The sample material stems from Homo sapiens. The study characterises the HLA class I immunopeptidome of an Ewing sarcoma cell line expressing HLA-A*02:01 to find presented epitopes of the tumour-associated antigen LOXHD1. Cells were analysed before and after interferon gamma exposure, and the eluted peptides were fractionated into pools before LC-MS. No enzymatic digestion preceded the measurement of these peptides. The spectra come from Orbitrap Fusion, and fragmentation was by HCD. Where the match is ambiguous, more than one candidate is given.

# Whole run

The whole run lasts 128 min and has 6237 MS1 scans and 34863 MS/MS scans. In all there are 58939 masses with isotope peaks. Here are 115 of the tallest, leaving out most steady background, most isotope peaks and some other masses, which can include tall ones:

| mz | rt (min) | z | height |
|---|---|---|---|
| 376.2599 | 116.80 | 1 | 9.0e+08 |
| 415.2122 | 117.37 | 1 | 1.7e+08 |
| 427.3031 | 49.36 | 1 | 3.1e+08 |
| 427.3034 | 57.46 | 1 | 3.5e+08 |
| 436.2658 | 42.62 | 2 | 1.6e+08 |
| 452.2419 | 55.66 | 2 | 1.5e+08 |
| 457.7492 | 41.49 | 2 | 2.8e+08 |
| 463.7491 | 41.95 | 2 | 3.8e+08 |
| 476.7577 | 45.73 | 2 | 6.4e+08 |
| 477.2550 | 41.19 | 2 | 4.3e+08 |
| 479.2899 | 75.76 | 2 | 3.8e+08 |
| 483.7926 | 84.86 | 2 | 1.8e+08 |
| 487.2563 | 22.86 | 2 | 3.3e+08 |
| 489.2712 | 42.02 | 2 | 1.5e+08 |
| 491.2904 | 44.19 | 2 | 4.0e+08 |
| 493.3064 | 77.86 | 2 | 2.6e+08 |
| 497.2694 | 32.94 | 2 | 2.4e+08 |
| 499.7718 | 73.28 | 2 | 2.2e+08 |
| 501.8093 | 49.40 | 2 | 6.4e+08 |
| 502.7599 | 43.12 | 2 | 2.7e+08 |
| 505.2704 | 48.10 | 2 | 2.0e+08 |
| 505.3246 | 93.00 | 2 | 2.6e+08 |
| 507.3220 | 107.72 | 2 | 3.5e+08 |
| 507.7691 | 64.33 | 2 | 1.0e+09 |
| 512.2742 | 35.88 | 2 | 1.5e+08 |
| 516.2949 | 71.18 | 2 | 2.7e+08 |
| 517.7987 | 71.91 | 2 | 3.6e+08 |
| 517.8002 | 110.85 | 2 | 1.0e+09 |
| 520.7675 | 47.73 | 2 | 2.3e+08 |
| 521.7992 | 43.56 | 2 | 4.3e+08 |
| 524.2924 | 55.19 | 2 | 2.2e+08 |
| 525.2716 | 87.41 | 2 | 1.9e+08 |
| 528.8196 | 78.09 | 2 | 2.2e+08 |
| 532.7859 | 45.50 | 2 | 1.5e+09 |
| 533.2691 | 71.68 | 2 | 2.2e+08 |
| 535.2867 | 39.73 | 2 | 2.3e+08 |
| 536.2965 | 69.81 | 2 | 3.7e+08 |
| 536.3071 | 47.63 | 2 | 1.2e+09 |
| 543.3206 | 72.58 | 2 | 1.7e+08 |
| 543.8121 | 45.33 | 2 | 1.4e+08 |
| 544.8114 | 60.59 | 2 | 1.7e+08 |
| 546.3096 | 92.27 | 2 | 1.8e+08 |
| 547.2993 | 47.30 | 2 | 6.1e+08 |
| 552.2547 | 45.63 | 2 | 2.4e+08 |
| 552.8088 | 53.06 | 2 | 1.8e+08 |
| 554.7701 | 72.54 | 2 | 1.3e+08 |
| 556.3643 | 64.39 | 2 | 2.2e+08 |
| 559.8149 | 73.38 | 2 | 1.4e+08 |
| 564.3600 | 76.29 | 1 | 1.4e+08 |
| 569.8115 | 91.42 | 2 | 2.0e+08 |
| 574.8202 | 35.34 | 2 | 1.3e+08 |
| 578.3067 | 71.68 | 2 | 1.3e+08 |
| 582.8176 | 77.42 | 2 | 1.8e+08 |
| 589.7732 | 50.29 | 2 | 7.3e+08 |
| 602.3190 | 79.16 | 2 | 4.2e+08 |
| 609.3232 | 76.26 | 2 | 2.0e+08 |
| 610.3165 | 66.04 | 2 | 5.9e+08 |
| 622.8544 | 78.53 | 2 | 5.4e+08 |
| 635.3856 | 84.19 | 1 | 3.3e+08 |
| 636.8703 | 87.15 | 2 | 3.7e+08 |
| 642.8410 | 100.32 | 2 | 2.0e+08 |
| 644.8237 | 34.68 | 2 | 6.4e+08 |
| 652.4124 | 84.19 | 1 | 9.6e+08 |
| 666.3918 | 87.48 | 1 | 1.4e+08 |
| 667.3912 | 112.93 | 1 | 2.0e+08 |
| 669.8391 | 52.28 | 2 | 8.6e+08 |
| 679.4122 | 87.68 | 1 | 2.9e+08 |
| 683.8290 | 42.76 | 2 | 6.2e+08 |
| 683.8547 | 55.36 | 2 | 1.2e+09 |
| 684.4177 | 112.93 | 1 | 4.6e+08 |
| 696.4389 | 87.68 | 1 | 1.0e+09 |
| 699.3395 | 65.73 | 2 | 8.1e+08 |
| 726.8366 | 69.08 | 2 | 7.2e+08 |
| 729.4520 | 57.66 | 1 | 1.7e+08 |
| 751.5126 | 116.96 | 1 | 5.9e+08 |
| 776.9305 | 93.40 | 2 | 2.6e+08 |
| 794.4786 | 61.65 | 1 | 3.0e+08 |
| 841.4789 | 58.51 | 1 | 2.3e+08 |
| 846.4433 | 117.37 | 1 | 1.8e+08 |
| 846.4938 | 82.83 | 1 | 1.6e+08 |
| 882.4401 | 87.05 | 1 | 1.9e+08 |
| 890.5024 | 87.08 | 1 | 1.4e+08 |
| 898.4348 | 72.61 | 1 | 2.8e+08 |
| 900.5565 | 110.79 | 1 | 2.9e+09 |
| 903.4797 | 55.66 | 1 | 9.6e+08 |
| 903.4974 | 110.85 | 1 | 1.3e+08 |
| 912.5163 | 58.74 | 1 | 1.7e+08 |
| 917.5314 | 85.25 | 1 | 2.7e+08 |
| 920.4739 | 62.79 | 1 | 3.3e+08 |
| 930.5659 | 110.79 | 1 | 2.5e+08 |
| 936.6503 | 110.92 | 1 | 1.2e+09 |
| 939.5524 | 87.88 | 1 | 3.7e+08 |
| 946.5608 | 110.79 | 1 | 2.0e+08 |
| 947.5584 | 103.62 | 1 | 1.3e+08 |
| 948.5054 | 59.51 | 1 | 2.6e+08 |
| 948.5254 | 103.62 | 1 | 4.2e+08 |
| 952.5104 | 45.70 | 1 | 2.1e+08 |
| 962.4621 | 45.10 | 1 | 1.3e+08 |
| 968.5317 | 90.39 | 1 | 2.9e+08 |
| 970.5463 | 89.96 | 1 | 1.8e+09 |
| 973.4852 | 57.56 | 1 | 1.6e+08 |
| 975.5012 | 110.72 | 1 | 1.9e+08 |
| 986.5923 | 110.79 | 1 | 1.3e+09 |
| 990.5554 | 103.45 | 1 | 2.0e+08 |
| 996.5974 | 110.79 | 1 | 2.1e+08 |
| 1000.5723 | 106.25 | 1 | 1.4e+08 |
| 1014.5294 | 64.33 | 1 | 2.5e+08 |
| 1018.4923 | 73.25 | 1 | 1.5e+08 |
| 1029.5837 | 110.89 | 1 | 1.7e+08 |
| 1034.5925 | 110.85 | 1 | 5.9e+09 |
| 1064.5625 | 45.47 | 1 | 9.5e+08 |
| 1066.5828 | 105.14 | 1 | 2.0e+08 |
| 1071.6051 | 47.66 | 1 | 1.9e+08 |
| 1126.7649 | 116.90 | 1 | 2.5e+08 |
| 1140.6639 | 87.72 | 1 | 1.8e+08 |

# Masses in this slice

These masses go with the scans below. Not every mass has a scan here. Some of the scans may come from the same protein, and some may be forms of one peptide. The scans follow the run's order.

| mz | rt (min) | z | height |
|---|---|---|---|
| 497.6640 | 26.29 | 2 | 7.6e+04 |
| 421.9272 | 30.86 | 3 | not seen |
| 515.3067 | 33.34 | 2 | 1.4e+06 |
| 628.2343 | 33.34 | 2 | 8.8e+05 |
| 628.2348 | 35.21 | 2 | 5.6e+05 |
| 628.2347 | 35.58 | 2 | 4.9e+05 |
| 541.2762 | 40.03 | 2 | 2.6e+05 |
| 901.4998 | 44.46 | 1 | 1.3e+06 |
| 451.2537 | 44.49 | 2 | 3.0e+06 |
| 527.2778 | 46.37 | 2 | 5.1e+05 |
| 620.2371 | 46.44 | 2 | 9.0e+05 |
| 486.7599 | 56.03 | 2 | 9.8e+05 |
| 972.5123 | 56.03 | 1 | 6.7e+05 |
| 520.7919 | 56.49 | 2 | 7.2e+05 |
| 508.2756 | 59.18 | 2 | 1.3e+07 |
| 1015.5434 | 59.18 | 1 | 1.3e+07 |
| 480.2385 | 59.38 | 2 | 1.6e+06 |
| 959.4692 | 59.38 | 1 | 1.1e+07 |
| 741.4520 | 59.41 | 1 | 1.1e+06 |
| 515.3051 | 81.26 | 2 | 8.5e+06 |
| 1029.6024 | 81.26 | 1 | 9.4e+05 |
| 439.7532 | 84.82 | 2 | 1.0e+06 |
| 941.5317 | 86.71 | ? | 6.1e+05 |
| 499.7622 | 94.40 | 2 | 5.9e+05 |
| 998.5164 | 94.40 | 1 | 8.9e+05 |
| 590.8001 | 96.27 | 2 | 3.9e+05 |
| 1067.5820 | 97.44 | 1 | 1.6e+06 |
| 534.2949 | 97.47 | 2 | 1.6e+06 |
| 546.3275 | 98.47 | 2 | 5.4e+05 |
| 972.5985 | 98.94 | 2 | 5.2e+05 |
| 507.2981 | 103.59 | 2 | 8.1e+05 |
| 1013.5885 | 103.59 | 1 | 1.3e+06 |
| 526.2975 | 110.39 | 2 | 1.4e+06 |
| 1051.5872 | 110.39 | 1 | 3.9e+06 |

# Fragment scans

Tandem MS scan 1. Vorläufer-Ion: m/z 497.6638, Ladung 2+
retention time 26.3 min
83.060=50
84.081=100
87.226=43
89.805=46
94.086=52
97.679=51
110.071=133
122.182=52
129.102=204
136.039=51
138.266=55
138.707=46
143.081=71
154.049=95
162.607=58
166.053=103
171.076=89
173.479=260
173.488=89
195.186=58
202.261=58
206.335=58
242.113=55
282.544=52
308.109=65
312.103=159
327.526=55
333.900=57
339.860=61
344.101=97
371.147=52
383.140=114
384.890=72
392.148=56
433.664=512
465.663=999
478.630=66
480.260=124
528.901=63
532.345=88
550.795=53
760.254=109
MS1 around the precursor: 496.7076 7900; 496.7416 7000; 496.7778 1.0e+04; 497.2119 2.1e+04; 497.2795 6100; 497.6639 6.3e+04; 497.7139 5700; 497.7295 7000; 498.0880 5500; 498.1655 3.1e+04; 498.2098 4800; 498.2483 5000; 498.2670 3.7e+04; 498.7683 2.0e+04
Matches: none found

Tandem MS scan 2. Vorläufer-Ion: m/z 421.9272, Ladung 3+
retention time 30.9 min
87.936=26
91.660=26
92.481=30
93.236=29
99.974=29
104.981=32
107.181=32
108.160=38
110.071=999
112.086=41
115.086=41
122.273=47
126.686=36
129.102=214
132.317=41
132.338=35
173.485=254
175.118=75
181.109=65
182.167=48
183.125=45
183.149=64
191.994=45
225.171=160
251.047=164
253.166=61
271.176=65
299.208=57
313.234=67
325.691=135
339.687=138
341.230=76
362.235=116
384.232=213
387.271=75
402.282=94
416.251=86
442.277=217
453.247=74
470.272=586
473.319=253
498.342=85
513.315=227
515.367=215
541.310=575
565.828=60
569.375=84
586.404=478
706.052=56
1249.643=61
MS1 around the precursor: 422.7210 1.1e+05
Matches:
1) RLAEAHAKVRL | secure
Ion assignments: H immonium (110.07), R-NH3 immonium (112.09), b2-NH3 (253.17), y2-NH3 (271.18), int(AKV) (299.21), a3 (313.23), b6++ (339.69), b3 (341.23), y6++ (362.24), y3 (387.27), precursor-NH3+++ (416.25), a4 (442.28), b4-NH3 (453.25), b4 (470.27), y4-NH3 (498.34), a5 (513.32), y4 (515.37), b5 (541.31), y5-NH3 (569.38), y5 (586.40)

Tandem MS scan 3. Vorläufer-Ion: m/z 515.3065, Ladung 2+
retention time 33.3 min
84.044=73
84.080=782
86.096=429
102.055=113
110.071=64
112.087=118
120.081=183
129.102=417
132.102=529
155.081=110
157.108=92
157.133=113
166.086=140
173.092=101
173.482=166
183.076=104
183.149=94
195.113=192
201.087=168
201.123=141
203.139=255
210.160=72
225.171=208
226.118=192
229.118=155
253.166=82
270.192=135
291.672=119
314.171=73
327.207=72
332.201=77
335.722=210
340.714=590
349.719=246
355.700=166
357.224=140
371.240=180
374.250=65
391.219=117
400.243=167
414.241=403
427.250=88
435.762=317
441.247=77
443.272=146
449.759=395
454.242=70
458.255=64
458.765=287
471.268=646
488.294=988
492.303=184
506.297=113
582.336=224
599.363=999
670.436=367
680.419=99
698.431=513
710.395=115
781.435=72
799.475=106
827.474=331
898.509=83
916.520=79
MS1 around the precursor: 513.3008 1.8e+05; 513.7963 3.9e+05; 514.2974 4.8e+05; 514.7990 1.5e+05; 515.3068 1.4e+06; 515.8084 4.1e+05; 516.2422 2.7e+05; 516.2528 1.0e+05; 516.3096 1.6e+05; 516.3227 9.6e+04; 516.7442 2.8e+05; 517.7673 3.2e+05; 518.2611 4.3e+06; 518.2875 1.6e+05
Matches:
1) RLSNKVEAI | secure
Ion assignments: E-H2O immonium (84.04), K-NH3 immonium (84.08), L/I immonium (86.10), E immonium (102.06), R-NH3 immonium (112.09), y1 (132.10), int(EA-CO) (173.09), int(EA-H2O) (183.08), int(EA) (201.09), int(LS) (201.12), y2 (203.14), int(VE) (229.12), b2-NH3 (253.17), b2 (270.19), b5-NH3++ (291.67), y3-H2O (314.17), b6-H2O++ (340.71), b6++ (349.72), b3 (357.22), b7++ (414.24), b8-NH3++ (441.25), a4 (443.27), b8++ (449.76), b4-NH3 (454.24), b4 (471.27), precursor-H2O++ (506.30), b5-NH3 (582.34), b5 (599.36), a6 (670.44), b6-H2O (680.42), b6 (698.43), a7 (799.48), b7 (827.47), b8 (898.51)

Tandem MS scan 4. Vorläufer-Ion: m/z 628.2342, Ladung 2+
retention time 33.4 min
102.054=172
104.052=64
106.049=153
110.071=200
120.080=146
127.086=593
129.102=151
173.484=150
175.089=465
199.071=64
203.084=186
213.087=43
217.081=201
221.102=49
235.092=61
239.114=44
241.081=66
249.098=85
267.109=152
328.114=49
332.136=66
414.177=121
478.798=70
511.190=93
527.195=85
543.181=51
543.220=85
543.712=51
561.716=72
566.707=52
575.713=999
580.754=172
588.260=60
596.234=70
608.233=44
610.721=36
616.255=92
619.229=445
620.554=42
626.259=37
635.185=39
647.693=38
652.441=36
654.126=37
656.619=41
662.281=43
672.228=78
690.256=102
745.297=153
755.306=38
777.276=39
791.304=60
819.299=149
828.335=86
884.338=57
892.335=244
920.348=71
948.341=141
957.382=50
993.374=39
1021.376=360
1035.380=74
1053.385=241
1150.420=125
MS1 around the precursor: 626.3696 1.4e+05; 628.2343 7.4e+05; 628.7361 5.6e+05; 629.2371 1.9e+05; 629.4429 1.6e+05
Matches:
1) AMFEHEM(+15.99)EES | secure
Ion assignments: E immonium (102.05), M immonium (104.05), y1 (106.05), H immonium (110.07), F immonium (120.08), a2 (175.09), b2 (203.08), y2-H2O (217.08), y2 (235.09), int(EH-CO) (239.11), int(EH-H2O) (249.10), int(EH) (267.11), int(FEH) (414.18), b8++ (511.19), y8++ (527.20), int(FEHE) (543.22), b9-H2O++ (566.71), b9++ (575.71), a5 (588.26), precursor-CH4SO++ (596.23), b5 (616.26), precursor-H2O++ (619.23), b6 (745.30), y6 (777.28), b7-CH4SO (828.34), b7 (892.34), b8-CH4SO (957.38), a8 (993.37), b8 (1021.38), y8-H2O (1035.38), y8 (1053.39), b9 (1150.42)

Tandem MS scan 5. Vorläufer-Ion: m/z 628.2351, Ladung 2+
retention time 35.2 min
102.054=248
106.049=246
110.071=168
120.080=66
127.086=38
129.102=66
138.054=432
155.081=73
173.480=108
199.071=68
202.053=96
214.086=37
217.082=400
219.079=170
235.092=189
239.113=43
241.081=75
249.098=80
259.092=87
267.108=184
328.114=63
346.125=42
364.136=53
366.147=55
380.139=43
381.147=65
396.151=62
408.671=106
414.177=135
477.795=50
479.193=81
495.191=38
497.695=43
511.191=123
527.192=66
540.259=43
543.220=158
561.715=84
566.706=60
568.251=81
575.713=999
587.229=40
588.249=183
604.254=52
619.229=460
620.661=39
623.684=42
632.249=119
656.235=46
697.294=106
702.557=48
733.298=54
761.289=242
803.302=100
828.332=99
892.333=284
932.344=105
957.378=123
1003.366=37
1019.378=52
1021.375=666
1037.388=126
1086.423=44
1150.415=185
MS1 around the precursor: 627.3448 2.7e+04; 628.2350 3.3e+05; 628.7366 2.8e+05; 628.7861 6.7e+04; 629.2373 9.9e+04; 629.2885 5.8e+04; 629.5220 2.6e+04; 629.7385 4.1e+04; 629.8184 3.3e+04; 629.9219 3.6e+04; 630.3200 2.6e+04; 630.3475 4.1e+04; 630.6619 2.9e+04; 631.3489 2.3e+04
Same precursor as scan 4, but 2 min later. A modification may sit on another residue here, which would move the fragments between the two sites. Shared peaks include scan 4's b7, b8, b8++, b9, b9++, y1 and y2.
Matches:
1) AM(+15.99)FEHEMEES | secure
Ion assignments: E immonium (102.05), y1 (106.05), H immonium (110.07), F immonium (120.08), b2-CH4SO (155.08), y2-H2O (217.08), b2 (219.08), y2 (235.09), int(EH-CO) (239.11), int(EE-H2O) (241.08), int(EH-H2O) (249.10), int(EE) (259.09), int(EH) (267.11), y3-H2O (346.13), y3 (364.14), b3 (366.15), b6++ (381.15), int(EHE) (396.15), int(FEH) (414.18), b4 (495.19), b8++ (511.19), int(EHEM) (527.19), int(FEHE) (543.22), b9-H2O++ (566.71), b5-CH4SO (568.25), b9++ (575.71), a5 (604.25), precursor-H2O++ (619.23), b5 (632.25), b6-CH4SO (697.29), a6 (733.30), b6 (761.29), b7-CH4SO (828.33), b7 (892.33), b8-CH4SO (957.38), b8-H2O (1003.37), y8-H2O (1019.38), b8 (1021.38), y8 (1037.39), b9-CH4SO (1086.42), b9 (1150.42)

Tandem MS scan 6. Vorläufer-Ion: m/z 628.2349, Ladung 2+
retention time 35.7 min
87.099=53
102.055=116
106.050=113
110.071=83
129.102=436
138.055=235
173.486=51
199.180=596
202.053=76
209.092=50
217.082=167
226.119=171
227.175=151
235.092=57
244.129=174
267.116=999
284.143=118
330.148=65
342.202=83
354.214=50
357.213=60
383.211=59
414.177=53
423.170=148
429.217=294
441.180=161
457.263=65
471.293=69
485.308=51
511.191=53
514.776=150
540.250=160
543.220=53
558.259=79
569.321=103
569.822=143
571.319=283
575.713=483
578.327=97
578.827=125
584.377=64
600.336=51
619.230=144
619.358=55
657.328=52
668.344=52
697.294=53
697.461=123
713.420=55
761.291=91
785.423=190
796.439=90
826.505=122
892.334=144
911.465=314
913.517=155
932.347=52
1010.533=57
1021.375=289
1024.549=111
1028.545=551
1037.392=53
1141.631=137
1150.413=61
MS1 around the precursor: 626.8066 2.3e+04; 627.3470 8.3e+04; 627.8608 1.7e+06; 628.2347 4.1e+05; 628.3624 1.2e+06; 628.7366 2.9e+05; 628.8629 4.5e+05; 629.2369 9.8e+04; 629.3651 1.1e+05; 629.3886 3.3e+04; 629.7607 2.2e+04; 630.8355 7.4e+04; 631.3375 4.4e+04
Same precursor as scan 5 and at about the same time. The peaks in common include that scan's b7, b8, b8++, b9, b9++, y1, y2 and y8.
Matches:
1) AM(+15.99)FEHEMEES | secure
Ion assignments: E immonium (102.06), y1 (106.05), H immonium (110.07), y2-H2O (217.08), y2 (235.09), b8++ (511.19), b9++ (575.71), precursor-H2O++ (619.23), b6-CH4SO (697.29), b6 (761.29), b7 (892.33), b8 (1021.38), y8 (1037.39), b9 (1150.41)

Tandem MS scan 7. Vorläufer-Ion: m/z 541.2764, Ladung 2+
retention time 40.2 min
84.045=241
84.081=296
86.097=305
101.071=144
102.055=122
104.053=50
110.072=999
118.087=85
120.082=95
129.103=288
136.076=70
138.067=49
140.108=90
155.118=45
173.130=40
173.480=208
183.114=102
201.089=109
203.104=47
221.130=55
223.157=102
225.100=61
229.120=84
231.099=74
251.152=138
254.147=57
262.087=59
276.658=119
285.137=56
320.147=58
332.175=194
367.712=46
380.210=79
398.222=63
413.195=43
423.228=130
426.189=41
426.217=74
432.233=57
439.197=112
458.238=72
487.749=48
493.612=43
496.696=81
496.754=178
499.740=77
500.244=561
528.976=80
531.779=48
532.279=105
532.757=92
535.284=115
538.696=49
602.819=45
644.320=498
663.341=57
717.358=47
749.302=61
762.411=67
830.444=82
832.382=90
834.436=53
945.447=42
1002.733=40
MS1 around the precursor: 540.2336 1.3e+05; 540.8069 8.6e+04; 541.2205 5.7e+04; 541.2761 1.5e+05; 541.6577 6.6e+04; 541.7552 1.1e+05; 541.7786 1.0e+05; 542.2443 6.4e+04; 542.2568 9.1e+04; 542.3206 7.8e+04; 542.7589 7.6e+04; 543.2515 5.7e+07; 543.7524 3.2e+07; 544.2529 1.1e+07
Matches:
1) HLFHQVTEA | secure
Ion assignments: E-H2O immonium (84.05), L/I immonium (86.10), Q immonium (101.07), E immonium (102.06), H immonium (110.07), F immonium (120.08), y2-H2O (201.09), a2 (223.16), b2 (251.15), y3 (320.15), b5++ (332.18), b3-H2O (380.21), b3 (398.22), int(FHQ) (413.20), b7-H2O++ (423.23), b7++ (432.23), b8-H2O++ (487.75), b8++ (496.75), precursor-H2O++ (532.28), b4 (535.28), b5 (663.34), b6 (762.41)

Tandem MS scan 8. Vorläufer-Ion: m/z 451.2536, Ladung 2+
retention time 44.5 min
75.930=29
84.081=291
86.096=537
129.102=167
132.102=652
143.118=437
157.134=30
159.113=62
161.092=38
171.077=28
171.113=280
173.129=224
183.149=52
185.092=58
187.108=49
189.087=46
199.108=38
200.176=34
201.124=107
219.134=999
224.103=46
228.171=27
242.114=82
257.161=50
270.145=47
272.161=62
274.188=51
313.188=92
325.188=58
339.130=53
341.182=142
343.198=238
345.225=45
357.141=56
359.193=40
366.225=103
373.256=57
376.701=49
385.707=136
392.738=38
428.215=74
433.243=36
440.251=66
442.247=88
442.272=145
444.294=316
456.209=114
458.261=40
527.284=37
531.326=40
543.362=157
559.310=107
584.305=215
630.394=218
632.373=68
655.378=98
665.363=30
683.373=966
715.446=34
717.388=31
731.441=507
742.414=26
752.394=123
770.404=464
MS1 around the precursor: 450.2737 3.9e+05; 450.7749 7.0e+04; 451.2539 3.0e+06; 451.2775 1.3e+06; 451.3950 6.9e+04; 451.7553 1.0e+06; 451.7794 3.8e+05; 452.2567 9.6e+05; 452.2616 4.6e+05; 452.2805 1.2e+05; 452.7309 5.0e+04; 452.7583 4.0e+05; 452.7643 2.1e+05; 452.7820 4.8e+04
Matches:
1) KVDPSGVSL | secure
Ion assignments: K-NH3 immonium (84.08), L/I immonium (86.10), y1 (132.10), int(VS-CO) (159.11), int(PS) (185.09), int(VS) (187.11), a2 (200.18), y2-H2O (201.12), y2 (219.13), int(PSG-H2O) (224.10), b2 (228.17), int(PSG) (242.11), b3-H2O (325.19), int(PSGV) (341.18), b3 (343.20), int(DPSG) (357.14), b8-H2O++ (376.70), b8++ (385.71), int(PSGVS) (428.22), b4 (440.25), precursor-H2O++ (442.25), b5 (527.28), y6 (559.31), b6 (584.31), a7 (655.38), b7-H2O (665.36), b7 (683.37), a8 (742.41), b8-H2O (752.39), b8 (770.40)

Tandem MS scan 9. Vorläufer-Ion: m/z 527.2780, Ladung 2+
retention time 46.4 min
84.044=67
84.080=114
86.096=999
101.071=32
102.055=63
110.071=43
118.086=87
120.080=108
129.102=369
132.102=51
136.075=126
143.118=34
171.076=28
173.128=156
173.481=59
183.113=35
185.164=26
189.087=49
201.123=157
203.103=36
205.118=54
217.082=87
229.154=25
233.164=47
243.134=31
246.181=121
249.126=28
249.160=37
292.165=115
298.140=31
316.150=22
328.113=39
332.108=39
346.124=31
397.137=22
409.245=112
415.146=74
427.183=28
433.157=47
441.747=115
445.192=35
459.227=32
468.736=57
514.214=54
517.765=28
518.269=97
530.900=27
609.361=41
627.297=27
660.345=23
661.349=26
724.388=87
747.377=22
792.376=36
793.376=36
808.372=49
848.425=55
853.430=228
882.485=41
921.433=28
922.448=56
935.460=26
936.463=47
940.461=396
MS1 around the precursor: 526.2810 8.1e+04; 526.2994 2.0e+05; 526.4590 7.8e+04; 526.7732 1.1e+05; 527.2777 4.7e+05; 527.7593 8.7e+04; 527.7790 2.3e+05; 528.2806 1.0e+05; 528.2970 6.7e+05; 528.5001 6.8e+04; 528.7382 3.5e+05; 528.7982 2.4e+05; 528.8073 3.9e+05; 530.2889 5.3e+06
Matches:
1) ISEDTVYKV | secure
Ion assignments: E-H2O immonium (84.04), K-NH3 immonium (84.08), L/I immonium (86.10), E immonium (102.06), y1 (118.09), Y immonium (136.08), a2 (173.13), b2-H2O (183.11), int(SE-CO) (189.09), b2 (201.12), int(SE) (217.08), y2-NH3 (229.15), y2 (246.18), int(YK) (292.17), int(DTV-H2O) (298.14), int(DTV) (316.15), int(EDT-H2O) (328.11), int(SED) (332.11), int(EDT) (346.12), y3 (409.25), b4-H2O (427.18), int(SEDT) (433.16), b4 (445.19), b8++ (468.74), precursor-H2O++ (518.27), y5 (609.36), b6-H2O (627.30), y6 (724.39), b7 (808.37), y7 (853.43), y8-H2O (922.45), b8 (936.46), y8 (940.46)
Likely interfering peptide: RIFNESTSV/2 at m/z 526.77, with y2 (205.12), b5 (660.35), b6 (747.38), b7 (848.43), b8 (935.46)

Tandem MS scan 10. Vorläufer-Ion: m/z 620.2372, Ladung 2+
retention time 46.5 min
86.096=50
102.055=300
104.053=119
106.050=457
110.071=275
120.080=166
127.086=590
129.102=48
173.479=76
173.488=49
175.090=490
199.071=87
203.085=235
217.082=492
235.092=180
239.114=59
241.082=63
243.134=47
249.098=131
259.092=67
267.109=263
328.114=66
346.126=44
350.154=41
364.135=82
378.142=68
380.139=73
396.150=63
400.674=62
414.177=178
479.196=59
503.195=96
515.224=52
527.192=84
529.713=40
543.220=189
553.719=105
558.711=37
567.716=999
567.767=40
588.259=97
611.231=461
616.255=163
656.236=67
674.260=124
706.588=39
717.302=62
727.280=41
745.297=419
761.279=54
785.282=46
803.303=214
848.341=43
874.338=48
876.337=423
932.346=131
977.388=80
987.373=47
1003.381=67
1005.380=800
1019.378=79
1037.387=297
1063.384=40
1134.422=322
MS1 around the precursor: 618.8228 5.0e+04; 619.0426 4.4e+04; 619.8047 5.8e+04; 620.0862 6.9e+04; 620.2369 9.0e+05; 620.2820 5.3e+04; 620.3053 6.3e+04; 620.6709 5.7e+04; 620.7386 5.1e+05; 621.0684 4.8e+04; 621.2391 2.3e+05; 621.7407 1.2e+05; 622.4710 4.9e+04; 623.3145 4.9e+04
Relative to scan 4, the neutral mass is about 15.99 Da lighter. The peaks in common include scan 4's b2, b5, b6, y1 and y2. Shifted by that mass, divided by the ion's charge: scan 4's b7 to 876.34, b8 to 1005.38, b8++ to 503.20, b9 to 1134.42, b9++ to 567.72.
Matches:
1) AMFEHEMEES | secure
Ion assignments: E immonium (102.06), M immonium (104.05), y1 (106.05), H immonium (110.07), F immonium (120.08), a2 (175.09), b2 (203.09), y2-H2O (217.08), y2 (235.09), int(EH-CO) (239.11), int(EE-H2O) (241.08), int(EH-H2O) (249.10), int(EE) (259.09), int(EH) (267.11), y3-H2O (346.13), b3 (350.15), y3 (364.14), int(EHE-H2O) (378.14), int(EHE) (396.15), int(FEH) (414.18), b4 (479.20), b8++ (503.20), int(EHEM) (527.19), int(FEHE) (543.22), b9-H2O++ (558.71), b9++ (567.72), a5 (588.26), precursor-H2O++ (611.23), b5 (616.26), a6 (717.30), b6-H2O (727.28), b6 (745.30), y6 (761.28), a7 (848.34), b7 (876.34), a8 (977.39), b8-H2O (987.37), b8 (1005.38), y8-H2O (1019.38), y8 (1037.39), b9 (1134.42)

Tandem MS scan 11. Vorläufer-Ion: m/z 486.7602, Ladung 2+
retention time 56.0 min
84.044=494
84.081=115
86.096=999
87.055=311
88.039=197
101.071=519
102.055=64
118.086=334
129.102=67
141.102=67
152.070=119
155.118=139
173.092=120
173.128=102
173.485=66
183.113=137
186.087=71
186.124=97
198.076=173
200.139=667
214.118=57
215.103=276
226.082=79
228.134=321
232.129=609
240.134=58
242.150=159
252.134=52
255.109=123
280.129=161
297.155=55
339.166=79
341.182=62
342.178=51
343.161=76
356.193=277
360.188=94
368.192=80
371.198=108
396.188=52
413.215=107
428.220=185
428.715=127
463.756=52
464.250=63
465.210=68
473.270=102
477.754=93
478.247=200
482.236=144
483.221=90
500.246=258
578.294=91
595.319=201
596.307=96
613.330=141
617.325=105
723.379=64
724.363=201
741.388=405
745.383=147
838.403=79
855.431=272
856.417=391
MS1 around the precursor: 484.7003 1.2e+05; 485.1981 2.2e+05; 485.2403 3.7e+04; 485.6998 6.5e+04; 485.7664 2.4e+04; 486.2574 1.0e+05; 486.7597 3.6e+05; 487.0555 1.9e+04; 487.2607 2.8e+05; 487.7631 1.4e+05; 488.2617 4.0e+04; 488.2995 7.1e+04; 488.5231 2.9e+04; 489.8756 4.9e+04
Matches:
1) NLQGSLQNV | secure
Ion assignments: Q-NH3 immonium (84.04), L/I immonium (86.10), a1 (87.06), Q immonium (101.07), y1 (118.09), int(QG) (186.09), a2 (200.14), y2-H2O (214.12), y2-NH3 (215.10), b2 (228.13), y2 (232.13), int(LQ) (242.15), b3-NH3 (339.17), y3-H2O (342.18), y3-NH3 (343.16), b3 (356.19), y3 (360.19), b4-NH3 (396.19), b4 (413.22), y4 (473.27), precursor-H2O++ (477.75), precursor-NH3++ (478.25), b5-H2O (482.24), b5-NH3 (483.22), b5 (500.25), b6-H2O (595.32), b6-NH3 (596.31), b6 (613.33), y6 (617.33), b7-H2O (723.38), b7-NH3 (724.36), b7 (741.39), y7 (745.38), b8-NH3 (838.40), b8 (855.43)

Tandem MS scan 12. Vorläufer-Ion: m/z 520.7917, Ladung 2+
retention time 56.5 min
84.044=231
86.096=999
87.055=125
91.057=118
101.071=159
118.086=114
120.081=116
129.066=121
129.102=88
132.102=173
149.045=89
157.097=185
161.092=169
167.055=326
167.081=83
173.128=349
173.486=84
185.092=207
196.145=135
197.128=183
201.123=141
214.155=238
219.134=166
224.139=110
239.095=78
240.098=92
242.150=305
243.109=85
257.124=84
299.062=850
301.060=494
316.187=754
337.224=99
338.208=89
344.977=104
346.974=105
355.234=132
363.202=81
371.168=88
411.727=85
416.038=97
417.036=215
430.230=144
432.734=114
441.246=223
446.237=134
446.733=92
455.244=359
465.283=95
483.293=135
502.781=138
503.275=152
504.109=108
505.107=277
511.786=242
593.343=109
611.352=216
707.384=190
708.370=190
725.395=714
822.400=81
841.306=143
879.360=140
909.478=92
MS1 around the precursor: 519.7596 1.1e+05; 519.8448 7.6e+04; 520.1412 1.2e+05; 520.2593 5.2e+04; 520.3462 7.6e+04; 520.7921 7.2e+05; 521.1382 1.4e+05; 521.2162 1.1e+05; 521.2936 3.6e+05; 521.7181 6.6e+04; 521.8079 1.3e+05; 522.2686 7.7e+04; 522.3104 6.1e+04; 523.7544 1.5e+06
Matches:
1) QIIQQNPSL | secure
Ion assignments: Q-NH3 immonium (84.04), L/I immonium (86.10), N immonium (87.06), a1 (101.07), y1 (132.10), int(PS-CO) (157.10), int(PS-H2O) (167.08), int(PS) (185.09), y2-H2O (201.12), a2 (214.16), y2 (219.13), b2-H2O (224.14), b2 (242.15), int(QN) (243.11), int(QQ) (257.12), y3 (316.19), b3-H2O (337.22), b3-NH3 (338.21), b3 (355.23), int(QQN) (371.17), y4 (430.23), b4-H2O (465.28), b4 (483.29), precursor-H2O++ (511.79), b5-H2O (593.34), b5 (611.35), b6-H2O (707.38), b6-NH3 (708.37), b6 (725.40), b8 (909.48)

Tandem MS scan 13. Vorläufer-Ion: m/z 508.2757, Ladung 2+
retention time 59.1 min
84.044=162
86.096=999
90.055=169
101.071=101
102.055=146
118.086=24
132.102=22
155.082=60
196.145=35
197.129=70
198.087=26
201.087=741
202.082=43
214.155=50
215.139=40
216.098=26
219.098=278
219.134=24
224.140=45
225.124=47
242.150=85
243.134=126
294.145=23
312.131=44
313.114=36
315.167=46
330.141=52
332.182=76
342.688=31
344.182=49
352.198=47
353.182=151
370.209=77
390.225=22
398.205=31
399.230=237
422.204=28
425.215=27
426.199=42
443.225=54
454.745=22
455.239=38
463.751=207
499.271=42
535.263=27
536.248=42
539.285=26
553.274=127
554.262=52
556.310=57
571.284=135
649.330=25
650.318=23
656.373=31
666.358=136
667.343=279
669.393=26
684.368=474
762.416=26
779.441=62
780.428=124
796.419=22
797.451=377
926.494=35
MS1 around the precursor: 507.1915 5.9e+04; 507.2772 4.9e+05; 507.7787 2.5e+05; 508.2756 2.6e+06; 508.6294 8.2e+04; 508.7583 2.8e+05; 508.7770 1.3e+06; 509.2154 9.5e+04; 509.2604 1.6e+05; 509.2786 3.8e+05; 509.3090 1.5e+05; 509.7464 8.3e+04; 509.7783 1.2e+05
Matches:
1) QLQSNIIEA | secure
Ion assignments: E-H2O immonium (84.04), L/I immonium (86.10), y1 (90.06), a1 (101.07), E immonium (102.06), int(QS-H2O) (198.09), y2-H2O (201.09), int(SN) (202.08), a2 (214.16), int(IE-CO) (215.14), int(QS) (216.10), y2 (219.10), b2-H2O (224.14), b2-NH3 (225.12), b2 (242.15), int(IE) (243.13), int(QSN-H2O) (312.13), int(SNI) (315.17), int(QSN) (330.14), y3 (332.18), b3-H2O (352.20), b3-NH3 (353.18), b3 (370.21), int(LQSN) (443.23), precursor-H2O++ (499.27), b5-H2O (553.27), b5-NH3 (554.26), b5 (571.28), a6 (656.37), b6-H2O (666.36), b6-NH3 (667.34), b6 (684.37), b7-H2O (779.44), b7-NH3 (780.43), b7 (797.45), b8 (926.49)

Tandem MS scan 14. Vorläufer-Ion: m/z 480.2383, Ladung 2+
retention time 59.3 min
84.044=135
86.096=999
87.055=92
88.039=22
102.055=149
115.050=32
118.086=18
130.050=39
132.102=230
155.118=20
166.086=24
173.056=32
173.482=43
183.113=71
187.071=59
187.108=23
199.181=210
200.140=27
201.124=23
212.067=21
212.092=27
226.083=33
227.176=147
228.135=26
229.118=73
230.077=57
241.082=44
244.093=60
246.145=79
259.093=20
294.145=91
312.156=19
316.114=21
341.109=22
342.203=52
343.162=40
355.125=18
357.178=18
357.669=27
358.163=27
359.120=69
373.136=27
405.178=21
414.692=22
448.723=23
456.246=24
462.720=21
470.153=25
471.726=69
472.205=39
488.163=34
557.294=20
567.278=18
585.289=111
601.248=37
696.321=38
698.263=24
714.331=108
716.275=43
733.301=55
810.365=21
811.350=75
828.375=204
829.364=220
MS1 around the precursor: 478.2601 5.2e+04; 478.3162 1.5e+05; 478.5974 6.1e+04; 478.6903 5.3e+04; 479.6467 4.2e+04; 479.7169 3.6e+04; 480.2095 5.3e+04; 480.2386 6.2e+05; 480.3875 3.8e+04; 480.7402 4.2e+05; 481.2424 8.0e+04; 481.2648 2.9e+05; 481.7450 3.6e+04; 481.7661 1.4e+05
Matches:
1) ILDGGEENL | probable
2) LLDENENL | outside chance
Another sequence also explains some of the peaks.
Ion assignments (first sequence): E-H2O immonium (84.04), L/I immonium (86.10), N immonium (87.06), D immonium (88.04), E immonium (102.06), int(GG) (115.05), y1 (132.10), int(DG) (173.06), int(GE) (187.07), a2 (199.18), int(EN-H2O) (226.08), b2 (227.18), y2-H2O (228.14), y2-NH3 (229.12), int(DGG) (230.08), int(EE-H2O) (241.08), int(EN) (244.09), y2 (246.15), int(EE) (259.09), int(GEE) (316.11), b3 (342.20), int(LDGG) (343.16), int(EEN-H2O) (355.13), y3-H2O (357.18), y3-NH3 (358.16), int(DGGE) (359.12), int(EEN) (373.14), b5 (456.25), precursor-NH3++ (471.73), a6 (557.29), b6-H2O (567.28), b6 (585.29), y6-NH3 (601.25), b7-H2O (696.32), b7 (714.33), y7-NH3 (716.28), y7 (733.30), b8-H2O (810.37), b8-NH3 (811.35), b8 (828.38), y8-NH3 (829.36)

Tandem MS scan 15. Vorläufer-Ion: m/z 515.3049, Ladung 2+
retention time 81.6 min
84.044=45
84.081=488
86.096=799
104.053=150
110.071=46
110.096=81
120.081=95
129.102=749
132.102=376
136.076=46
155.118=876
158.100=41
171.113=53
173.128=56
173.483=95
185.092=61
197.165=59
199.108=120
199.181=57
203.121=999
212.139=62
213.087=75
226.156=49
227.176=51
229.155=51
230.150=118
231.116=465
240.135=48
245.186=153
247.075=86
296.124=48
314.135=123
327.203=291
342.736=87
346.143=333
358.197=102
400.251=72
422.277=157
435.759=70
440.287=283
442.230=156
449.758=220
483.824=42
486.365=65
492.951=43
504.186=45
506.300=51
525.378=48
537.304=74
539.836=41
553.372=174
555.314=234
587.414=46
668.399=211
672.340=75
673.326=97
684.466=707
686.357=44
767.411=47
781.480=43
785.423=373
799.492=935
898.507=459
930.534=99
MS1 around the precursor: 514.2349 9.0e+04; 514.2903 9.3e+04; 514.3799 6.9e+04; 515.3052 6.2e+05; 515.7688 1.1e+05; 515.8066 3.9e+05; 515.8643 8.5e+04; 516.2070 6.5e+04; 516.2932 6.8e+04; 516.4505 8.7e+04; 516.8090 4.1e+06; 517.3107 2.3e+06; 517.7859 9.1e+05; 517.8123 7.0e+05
Matches:
1) VMDPTKILI | secure
Ion assignments: K-NH3 immonium (84.08), L/I immonium (86.10), M immonium (104.05), y1 (132.10), int(PT-CO) (171.11), int(DP-CO) (185.09), int(PT) (199.11), a2 (203.12), int(TK-H2O) (212.14), int(DP) (213.09), y2-H2O (227.18), int(TK) (230.15), b2 (231.12), y2 (245.19), int(MD) (247.08), int(DPT-H2O) (296.12), int(DPT) (314.14), int(PTK) (327.20), y6++ (342.74), b3 (346.14), y7++ (400.25), int(PTKI) (440.29), int(DPTK) (442.23), b8++ (449.76), y4 (486.37), precursor-H2O++ (506.30), int(PTKIL) (553.37), y5 (587.41), b6 (672.34), y6 (684.47), b7-H2O (767.41), y7-H2O (781.48), b7 (785.42), y7 (799.49), b8 (898.51), y8 (930.53)

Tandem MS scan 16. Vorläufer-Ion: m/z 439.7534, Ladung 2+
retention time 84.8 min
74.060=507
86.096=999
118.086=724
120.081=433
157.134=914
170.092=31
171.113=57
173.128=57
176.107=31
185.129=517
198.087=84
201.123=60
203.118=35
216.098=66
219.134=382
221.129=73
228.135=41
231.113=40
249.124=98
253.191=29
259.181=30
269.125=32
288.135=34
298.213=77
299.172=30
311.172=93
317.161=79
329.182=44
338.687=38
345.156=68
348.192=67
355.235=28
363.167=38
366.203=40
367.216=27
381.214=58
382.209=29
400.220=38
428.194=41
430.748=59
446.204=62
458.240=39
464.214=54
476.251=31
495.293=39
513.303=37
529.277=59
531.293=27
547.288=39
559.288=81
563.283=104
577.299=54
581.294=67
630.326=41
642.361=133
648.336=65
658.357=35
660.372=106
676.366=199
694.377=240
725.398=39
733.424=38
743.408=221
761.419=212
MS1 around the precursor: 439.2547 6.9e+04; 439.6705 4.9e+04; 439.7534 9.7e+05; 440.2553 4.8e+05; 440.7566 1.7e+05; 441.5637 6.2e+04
Matches:
1) AIIGGTFTV | favoured
2) LAIGASFTV | outside chance
Another sequence also explains some of the peaks.
Ion assignments (first sequence): T immonium (74.06), L/I immonium (86.10), y1 (118.09), F immonium (120.08), a2 (157.13), int(IG) (171.11), b2 (185.13), int(GGT-H2O) (198.09), y2-H2O (201.12), int(GGT) (216.10), y2 (219.13), int(TF-CO) (221.13), int(IGG) (228.14), int(TF-H2O) (231.11), int(TF) (249.12), b3 (298.21), int(IGGT) (329.18), y3-H2O (348.19), b4 (355.24), int(GGTF) (363.17), y3 (366.20), precursor-H2O++ (430.75), b6-H2O (495.29), b6 (513.30), y6-H2O (563.28), y6 (581.29), b7-H2O (642.36), b7 (660.37), y7-H2O (676.37), y7 (694.38), a8 (733.42), b8-H2O (743.41), b8 (761.42)

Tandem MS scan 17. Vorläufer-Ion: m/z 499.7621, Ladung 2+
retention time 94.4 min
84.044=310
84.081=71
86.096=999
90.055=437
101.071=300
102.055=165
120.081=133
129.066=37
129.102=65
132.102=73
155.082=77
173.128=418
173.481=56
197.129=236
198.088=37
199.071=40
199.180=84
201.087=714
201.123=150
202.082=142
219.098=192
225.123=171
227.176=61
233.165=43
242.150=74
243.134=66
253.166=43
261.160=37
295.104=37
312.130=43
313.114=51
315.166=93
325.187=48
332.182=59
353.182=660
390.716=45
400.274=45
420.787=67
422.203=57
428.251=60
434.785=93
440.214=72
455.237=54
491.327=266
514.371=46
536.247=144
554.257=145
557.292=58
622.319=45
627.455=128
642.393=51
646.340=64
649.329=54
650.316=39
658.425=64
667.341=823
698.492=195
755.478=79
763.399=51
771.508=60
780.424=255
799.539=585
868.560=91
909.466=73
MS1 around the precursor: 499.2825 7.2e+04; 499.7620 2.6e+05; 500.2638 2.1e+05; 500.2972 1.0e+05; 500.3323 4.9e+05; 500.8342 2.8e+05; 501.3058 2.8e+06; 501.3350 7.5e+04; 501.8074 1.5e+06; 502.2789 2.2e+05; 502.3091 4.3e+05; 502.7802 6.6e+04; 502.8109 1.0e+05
Compared with scan 13, the neutral mass is about 17.03 Da lighter. The peaks in common include that scan's y1, y2 and y3. Shifted by that mass: scan 13's b2 to 225.12, b3 to 353.18, b5 to 554.26, b6 to 667.34, b7 to 780.42.
Matches:
1) (-17.03)-QLQSNIIEA | secure
Ion assignments: a1 (84.04), L/I immonium (86.10), y1 (90.06), Q immonium (101.07), E immonium (102.06), a2 (197.13), int(II-CO) (199.18), y2-H2O (201.09), int(SN) (202.08), y2 (219.10), b2 (225.12), int(II) (227.18), int(LQ) (242.15), int(IE) (243.13), int(SNI) (315.17), a3 (325.19), y3 (332.18), b3 (353.18), b4-H2O (422.20), int(SNII) (428.25), b4 (440.21), b5-H2O (536.25), b5 (554.26), y6 (646.34), b6-H2O (649.33), b6-NH3 (650.32), b6 (667.34), b7-NH3 (763.40), b7 (780.42), b8 (909.47)
Likely interfering peptide: SLTALRLLL/2 at m/z 500.33, with y1 (132.10), b2 (201.12), y4 (514.37), y5 (627.46), b6 (642.39), y6 (698.49), b7 (755.48), y7 (799.54), b8 (868.56)

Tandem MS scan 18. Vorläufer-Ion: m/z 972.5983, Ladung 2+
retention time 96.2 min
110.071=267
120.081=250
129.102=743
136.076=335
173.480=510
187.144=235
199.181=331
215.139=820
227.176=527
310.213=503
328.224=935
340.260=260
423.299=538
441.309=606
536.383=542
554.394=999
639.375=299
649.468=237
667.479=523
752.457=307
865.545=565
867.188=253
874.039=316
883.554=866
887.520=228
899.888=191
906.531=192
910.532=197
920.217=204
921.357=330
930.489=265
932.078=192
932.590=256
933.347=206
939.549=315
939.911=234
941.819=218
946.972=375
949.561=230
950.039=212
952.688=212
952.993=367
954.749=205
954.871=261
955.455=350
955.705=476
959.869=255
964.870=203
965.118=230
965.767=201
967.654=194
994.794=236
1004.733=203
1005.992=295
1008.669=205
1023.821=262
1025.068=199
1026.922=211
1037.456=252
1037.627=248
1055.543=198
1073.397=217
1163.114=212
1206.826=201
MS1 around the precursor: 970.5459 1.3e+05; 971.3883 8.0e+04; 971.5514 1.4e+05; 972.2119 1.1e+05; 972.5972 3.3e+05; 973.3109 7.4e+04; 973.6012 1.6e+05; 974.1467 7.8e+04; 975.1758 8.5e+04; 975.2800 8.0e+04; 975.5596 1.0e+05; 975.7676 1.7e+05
Matches: not identified

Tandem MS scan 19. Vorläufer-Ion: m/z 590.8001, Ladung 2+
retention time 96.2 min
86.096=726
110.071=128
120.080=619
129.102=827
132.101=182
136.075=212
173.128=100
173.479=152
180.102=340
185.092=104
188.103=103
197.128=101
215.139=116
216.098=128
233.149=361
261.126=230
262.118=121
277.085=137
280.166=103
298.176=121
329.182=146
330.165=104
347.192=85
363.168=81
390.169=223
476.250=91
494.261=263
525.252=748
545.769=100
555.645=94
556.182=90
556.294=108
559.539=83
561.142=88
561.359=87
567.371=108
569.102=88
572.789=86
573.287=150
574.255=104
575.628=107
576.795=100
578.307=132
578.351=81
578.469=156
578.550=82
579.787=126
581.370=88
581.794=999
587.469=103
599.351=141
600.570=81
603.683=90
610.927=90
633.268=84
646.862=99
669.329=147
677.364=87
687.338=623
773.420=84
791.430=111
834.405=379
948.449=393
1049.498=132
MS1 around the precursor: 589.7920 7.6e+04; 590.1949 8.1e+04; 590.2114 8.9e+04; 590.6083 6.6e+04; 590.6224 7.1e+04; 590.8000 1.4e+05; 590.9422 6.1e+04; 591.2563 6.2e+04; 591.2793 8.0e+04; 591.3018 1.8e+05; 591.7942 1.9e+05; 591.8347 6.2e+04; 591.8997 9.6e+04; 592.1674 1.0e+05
Matches:
1) IM(+15.99)EPSIFNTL | secure
Ion assignments: L/I immonium (86.10), F immonium (120.08), y1 (132.10), int(PS) (185.09), int(NT-CO) (188.10), b2-CH4SO (197.13), y2-H2O (215.14), int(NT) (216.10), y2 (233.15), b2 (261.13), int(FN) (262.12), int(M(+15.99)E) (277.09), int(PSI-H2O) (280.17), int(PSI) (298.18), y3-H2O (329.18), y3-NH3 (330.17), y3 (347.19), int(FNT) (363.17), b3 (390.17), y4-H2O (476.25), y4 (494.26), b5 (574.26), precursor-H2O++ (581.79), b6-H2O (669.33), b6 (687.34), y7-H2O (773.42), y7 (791.43), b7 (834.41), b8 (948.45), b9 (1049.50)

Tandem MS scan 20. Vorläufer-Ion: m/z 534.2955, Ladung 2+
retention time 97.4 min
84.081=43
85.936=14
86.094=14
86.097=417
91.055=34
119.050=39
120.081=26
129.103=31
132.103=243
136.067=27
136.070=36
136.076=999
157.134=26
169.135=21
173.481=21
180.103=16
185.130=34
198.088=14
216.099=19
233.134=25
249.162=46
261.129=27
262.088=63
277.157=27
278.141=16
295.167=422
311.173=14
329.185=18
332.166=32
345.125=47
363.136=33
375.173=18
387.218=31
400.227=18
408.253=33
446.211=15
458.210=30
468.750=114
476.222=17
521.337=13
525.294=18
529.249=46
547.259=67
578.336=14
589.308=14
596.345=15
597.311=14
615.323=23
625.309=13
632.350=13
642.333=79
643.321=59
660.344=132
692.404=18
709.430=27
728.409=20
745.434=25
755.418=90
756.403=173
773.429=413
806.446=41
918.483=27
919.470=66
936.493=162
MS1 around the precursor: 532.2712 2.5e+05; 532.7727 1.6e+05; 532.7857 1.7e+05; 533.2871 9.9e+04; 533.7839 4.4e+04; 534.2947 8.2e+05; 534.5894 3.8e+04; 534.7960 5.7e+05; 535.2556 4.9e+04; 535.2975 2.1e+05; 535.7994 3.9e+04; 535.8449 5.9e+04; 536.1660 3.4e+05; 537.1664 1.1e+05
Matches:
1) ALM(+15.99)NTLLYL | probable
2) M(+15.99)KEAALIYL | outside chance
Another sequence also explains some of the peaks.
Ion assignments (first sequence): L/I immonium (86.10), y1 (132.10), Y immonium (136.08), a2 (157.13), b2 (185.13), int(NT-H2O) (198.09), int(NT) (216.10), int(LM(+15.99)-CO) (233.13), int(LM(+15.99)) (261.13), int(M(+15.99)N) (262.09), y2-H2O (277.16), y2 (295.17), int(NTL-H2O) (311.17), int(NTL) (329.19), b3 (332.17), int(M(+15.99)NT-H2O) (345.13), int(M(+15.99)NT) (363.14), int(LM(+15.99)N) (375.17), y3 (408.25), b4 (446.21), int(LM(+15.99)NT) (476.22), y4 (521.34), precursor-H2O++ (525.29), b5-H2O (529.25), b5 (547.26), b6-CH4SO (596.35), a6 (632.35), b6-H2O (642.33), b6-NH3 (643.32), b6 (660.34), b7-CH4SO (709.43), a7 (745.43), b7-H2O (755.42), b7-NH3 (756.40), b7 (773.43), b8-H2O (918.48), b8-NH3 (919.47), b8 (936.49)

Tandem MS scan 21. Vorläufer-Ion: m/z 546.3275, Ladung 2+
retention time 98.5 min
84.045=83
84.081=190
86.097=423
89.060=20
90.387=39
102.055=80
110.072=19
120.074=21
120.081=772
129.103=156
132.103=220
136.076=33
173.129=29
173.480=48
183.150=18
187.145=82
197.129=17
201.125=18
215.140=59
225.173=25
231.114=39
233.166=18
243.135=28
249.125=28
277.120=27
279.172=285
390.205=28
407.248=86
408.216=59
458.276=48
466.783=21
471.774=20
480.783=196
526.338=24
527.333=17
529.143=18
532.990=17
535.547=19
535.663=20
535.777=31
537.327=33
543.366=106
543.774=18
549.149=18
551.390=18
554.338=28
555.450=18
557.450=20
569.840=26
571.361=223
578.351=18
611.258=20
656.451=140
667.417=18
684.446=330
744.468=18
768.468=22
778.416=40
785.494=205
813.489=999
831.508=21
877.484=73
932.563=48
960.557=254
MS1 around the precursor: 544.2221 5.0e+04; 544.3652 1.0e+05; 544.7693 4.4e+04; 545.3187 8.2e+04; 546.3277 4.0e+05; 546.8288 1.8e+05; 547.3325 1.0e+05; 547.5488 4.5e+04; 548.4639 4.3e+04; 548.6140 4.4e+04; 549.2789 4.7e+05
Matches:
1) RLSTLIEFL | secure
Ion assignments: E-H2O immonium (84.05), L/I immonium (86.10), E immonium (102.06), F immonium (120.08), y1 (132.10), int(LS-CO) (173.13), int(TL-CO) (187.15), int(TL-H2O) (197.13), int(LS) (201.13), int(TL) (215.14), int(IE) (243.14), int(EF-CO) (249.13), int(EF) (277.12), y2 (279.17), y3-H2O (390.21), b7++ (407.25), y3 (408.22), b4 (458.28), b8-H2O++ (471.77), b8++ (480.78), precursor-H2O++ (537.33), a5 (543.37), b5-NH3 (554.34), b5 (571.36), a6 (656.45), b6-NH3 (667.42), b6 (684.45), a7 (785.49), b7 (813.49), a8 (932.56), b8 (960.56)

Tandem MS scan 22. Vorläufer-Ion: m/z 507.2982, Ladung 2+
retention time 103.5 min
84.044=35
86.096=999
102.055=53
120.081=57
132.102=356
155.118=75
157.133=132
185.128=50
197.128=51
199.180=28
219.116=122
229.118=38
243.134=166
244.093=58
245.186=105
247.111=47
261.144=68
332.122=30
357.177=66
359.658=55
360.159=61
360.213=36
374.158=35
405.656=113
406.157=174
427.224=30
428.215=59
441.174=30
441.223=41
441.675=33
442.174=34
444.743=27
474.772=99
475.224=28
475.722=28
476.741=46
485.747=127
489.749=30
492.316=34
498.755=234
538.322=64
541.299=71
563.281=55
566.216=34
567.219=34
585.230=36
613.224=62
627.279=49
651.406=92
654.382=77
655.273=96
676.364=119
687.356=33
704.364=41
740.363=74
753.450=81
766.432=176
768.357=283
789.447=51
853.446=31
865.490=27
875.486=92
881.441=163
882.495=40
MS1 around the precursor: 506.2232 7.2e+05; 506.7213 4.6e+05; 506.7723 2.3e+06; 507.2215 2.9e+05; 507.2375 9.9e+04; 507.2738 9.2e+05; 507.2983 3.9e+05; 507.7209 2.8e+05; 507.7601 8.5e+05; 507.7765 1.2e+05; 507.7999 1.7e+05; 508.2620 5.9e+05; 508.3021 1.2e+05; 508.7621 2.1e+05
Matches:
1) AINELLVEL | secure
Ion assignments: E-H2O immonium (84.04), L/I immonium (86.10), E immonium (102.06), y1 (132.10), a2 (157.13), b2 (185.13), y2-H2O (243.13), y2 (261.14), int(INE) (357.18), y3 (360.21), b4 (428.22), b5 (541.30), b6 (654.38), b7 (753.45), b8 (882.50)

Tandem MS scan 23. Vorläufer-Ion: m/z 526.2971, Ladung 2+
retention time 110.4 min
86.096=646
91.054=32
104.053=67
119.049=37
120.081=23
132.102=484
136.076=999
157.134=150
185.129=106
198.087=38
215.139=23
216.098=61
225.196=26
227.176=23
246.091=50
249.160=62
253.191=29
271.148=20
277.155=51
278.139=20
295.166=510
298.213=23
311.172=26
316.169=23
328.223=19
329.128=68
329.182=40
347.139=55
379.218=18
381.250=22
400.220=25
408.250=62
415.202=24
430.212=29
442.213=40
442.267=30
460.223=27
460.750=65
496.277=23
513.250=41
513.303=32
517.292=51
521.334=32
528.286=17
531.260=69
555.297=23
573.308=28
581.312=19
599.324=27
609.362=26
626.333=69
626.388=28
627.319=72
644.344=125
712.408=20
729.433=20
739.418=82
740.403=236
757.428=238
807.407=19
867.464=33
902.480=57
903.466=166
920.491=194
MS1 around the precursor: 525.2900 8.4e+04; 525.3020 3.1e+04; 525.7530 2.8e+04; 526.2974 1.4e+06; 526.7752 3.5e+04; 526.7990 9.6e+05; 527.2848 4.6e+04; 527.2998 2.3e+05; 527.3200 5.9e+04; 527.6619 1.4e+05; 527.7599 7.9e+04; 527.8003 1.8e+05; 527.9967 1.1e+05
Relative to scan 20, the neutral mass is about 16.00 Da lighter. The peaks in common include that scan's b2, y1, y2, y3 and y4. Moved by the same mass: that scan's b3 to 316.17, b4 to 430.21, b5 to 531.26, b6 to 644.34, b7 to 757.43.
Matches:
1) ALMNTLLYL | secure
Ion assignments: L/I immonium (86.10), M immonium (104.05), y1 (132.10), Y immonium (136.08), a2 (157.13), b2 (185.13), int(NT-H2O) (198.09), int(TL) (215.14), int(NT) (216.10), int(LL) (227.18), int(MN) (246.09), y2-H2O (277.16), y2 (295.17), int(NTL-H2O) (311.17), b3 (316.17), int(TLL) (328.22), int(MNT-H2O) (329.13), int(NTL) (329.18), int(MNT) (347.14), y3 (408.25), b4 (430.21), int(NTLL) (442.27), int(LMNT) (460.22), b5-H2O (513.25), precursor-H2O++ (517.29), y4 (521.33), b5 (531.26), b6-H2O (626.33), b6-NH3 (627.32), b6 (644.34), a7 (729.43), b7-H2O (739.42), b7-NH3 (740.40), b7 (757.43), y7 (867.46), b8-H2O (902.48), b8-NH3 (903.47), b8 (920.49)

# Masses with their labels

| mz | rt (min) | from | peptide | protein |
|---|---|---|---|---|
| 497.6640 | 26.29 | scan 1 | unknown | - |
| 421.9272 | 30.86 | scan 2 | RLAEAHAKVRL | MCM4 |
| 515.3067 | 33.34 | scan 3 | RLSNKVEAI | MCM4 |
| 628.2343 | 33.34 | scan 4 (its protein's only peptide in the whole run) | AMFEHEM(+15.99)EES | SPOPL (or a close relative) (rests on one peptide) |
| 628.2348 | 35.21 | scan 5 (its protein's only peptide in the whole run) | AM(+15.99)FEHEMEES | SPOPL (or a close relative) (rests on one peptide) |
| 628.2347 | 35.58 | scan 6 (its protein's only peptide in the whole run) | AM(+15.99)FEHEMEES | SPOPL (or a close relative) (rests on one peptide) |
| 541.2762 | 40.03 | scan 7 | HLFHQVTEA | PAN3 |
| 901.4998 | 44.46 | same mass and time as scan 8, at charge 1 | KVDPSGVSL | WDR76 |
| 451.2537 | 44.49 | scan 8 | KVDPSGVSL | WDR76 |
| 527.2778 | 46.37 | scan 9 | ISEDTVYKV | WDR76 |
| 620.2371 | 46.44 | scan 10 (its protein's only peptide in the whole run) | AMFEHEMEES | SPOPL (or a close relative) (rests on one peptide) |
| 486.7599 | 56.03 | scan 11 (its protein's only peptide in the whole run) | NLQGSLQNV | CCDC191 (rests on one peptide) |
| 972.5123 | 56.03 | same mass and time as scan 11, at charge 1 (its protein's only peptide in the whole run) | NLQGSLQNV | CCDC191 (rests on one peptide) |
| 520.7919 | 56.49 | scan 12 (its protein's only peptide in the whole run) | QIIQQNPSL | RAD23B (rests on one peptide) |
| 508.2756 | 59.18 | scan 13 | QLQSNIIEA | EIF2B2 |
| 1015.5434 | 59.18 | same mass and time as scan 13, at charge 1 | QLQSNIIEA | EIF2B2 |
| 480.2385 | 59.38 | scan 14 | ILDGGEENL | NELFCD |
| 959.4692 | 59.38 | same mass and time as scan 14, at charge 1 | ILDGGEENL | NELFCD |
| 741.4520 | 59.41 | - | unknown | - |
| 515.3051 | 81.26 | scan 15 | VMDPTKILI | PAN3 |
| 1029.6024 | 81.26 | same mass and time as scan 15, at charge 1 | VMDPTKILI | PAN3 |
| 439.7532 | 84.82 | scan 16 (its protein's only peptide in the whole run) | AIIGGTFTV (uncertain) | ERGIC1, if the peptide is right (rests on one peptide) |
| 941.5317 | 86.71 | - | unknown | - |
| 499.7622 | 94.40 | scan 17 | (-17.03)-QLQSNIIEA | EIF2B2 |
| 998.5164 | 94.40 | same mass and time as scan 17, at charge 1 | (-17.03)-QLQSNIIEA | EIF2B2 |
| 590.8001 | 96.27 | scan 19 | IM(+15.99)EPSIFNTL | NELFCD |
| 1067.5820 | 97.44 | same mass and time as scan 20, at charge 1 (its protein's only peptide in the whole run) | ALM(+15.99)NTLLYL | POMK (rests on one peptide) |
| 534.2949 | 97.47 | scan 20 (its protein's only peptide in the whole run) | ALM(+15.99)NTLLYL | POMK (rests on one peptide) |
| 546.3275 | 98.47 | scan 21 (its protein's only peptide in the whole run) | RLSTLIEFL | MED14 (rests on one peptide) |
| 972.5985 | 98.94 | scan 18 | unknown | - |
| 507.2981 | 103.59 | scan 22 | AINELLVEL | EIF2B2 |
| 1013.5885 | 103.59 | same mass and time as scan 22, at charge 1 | AINELLVEL | EIF2B2 |
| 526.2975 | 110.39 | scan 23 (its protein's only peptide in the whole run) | ALMNTLLYL | POMK (rests on one peptide) |
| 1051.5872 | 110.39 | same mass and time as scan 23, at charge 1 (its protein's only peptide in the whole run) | ALMNTLLYL | POMK (rests on one peptide) |

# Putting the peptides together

- Scans 2 and 3: 2 peptides of DNA replication licensing factor MCM4 (MCM4, P33991). These scans cover residues 739-756 of its 863 residues.
- Scans 7 and 15: 2 peptides of PAN2-PAN3 deadenylation complex subunit PAN3 (PAN3, Q58A45). These scans cover residues 640-648 and 817-825 of its 887 residues.
- Scans 8 and 9: 2 peptides of WD repeat-containing protein 76 (WDR76, Q9H967). These scans cover residues 222-230 and 303-311 of its 626 residues.
- Scans 13, 17 and 22: 2 peptides of Translation initiation factor eIF2B subunit beta (EIF2B2, P49770). These scans cover residues 128-144 of its 351 residues.
- Scans 14 and 19: 2 peptides of Negative elongation factor C/D (NELFCD, Q8IXH7). These scans cover residues 57-66 and 212-220 of its 590 residues.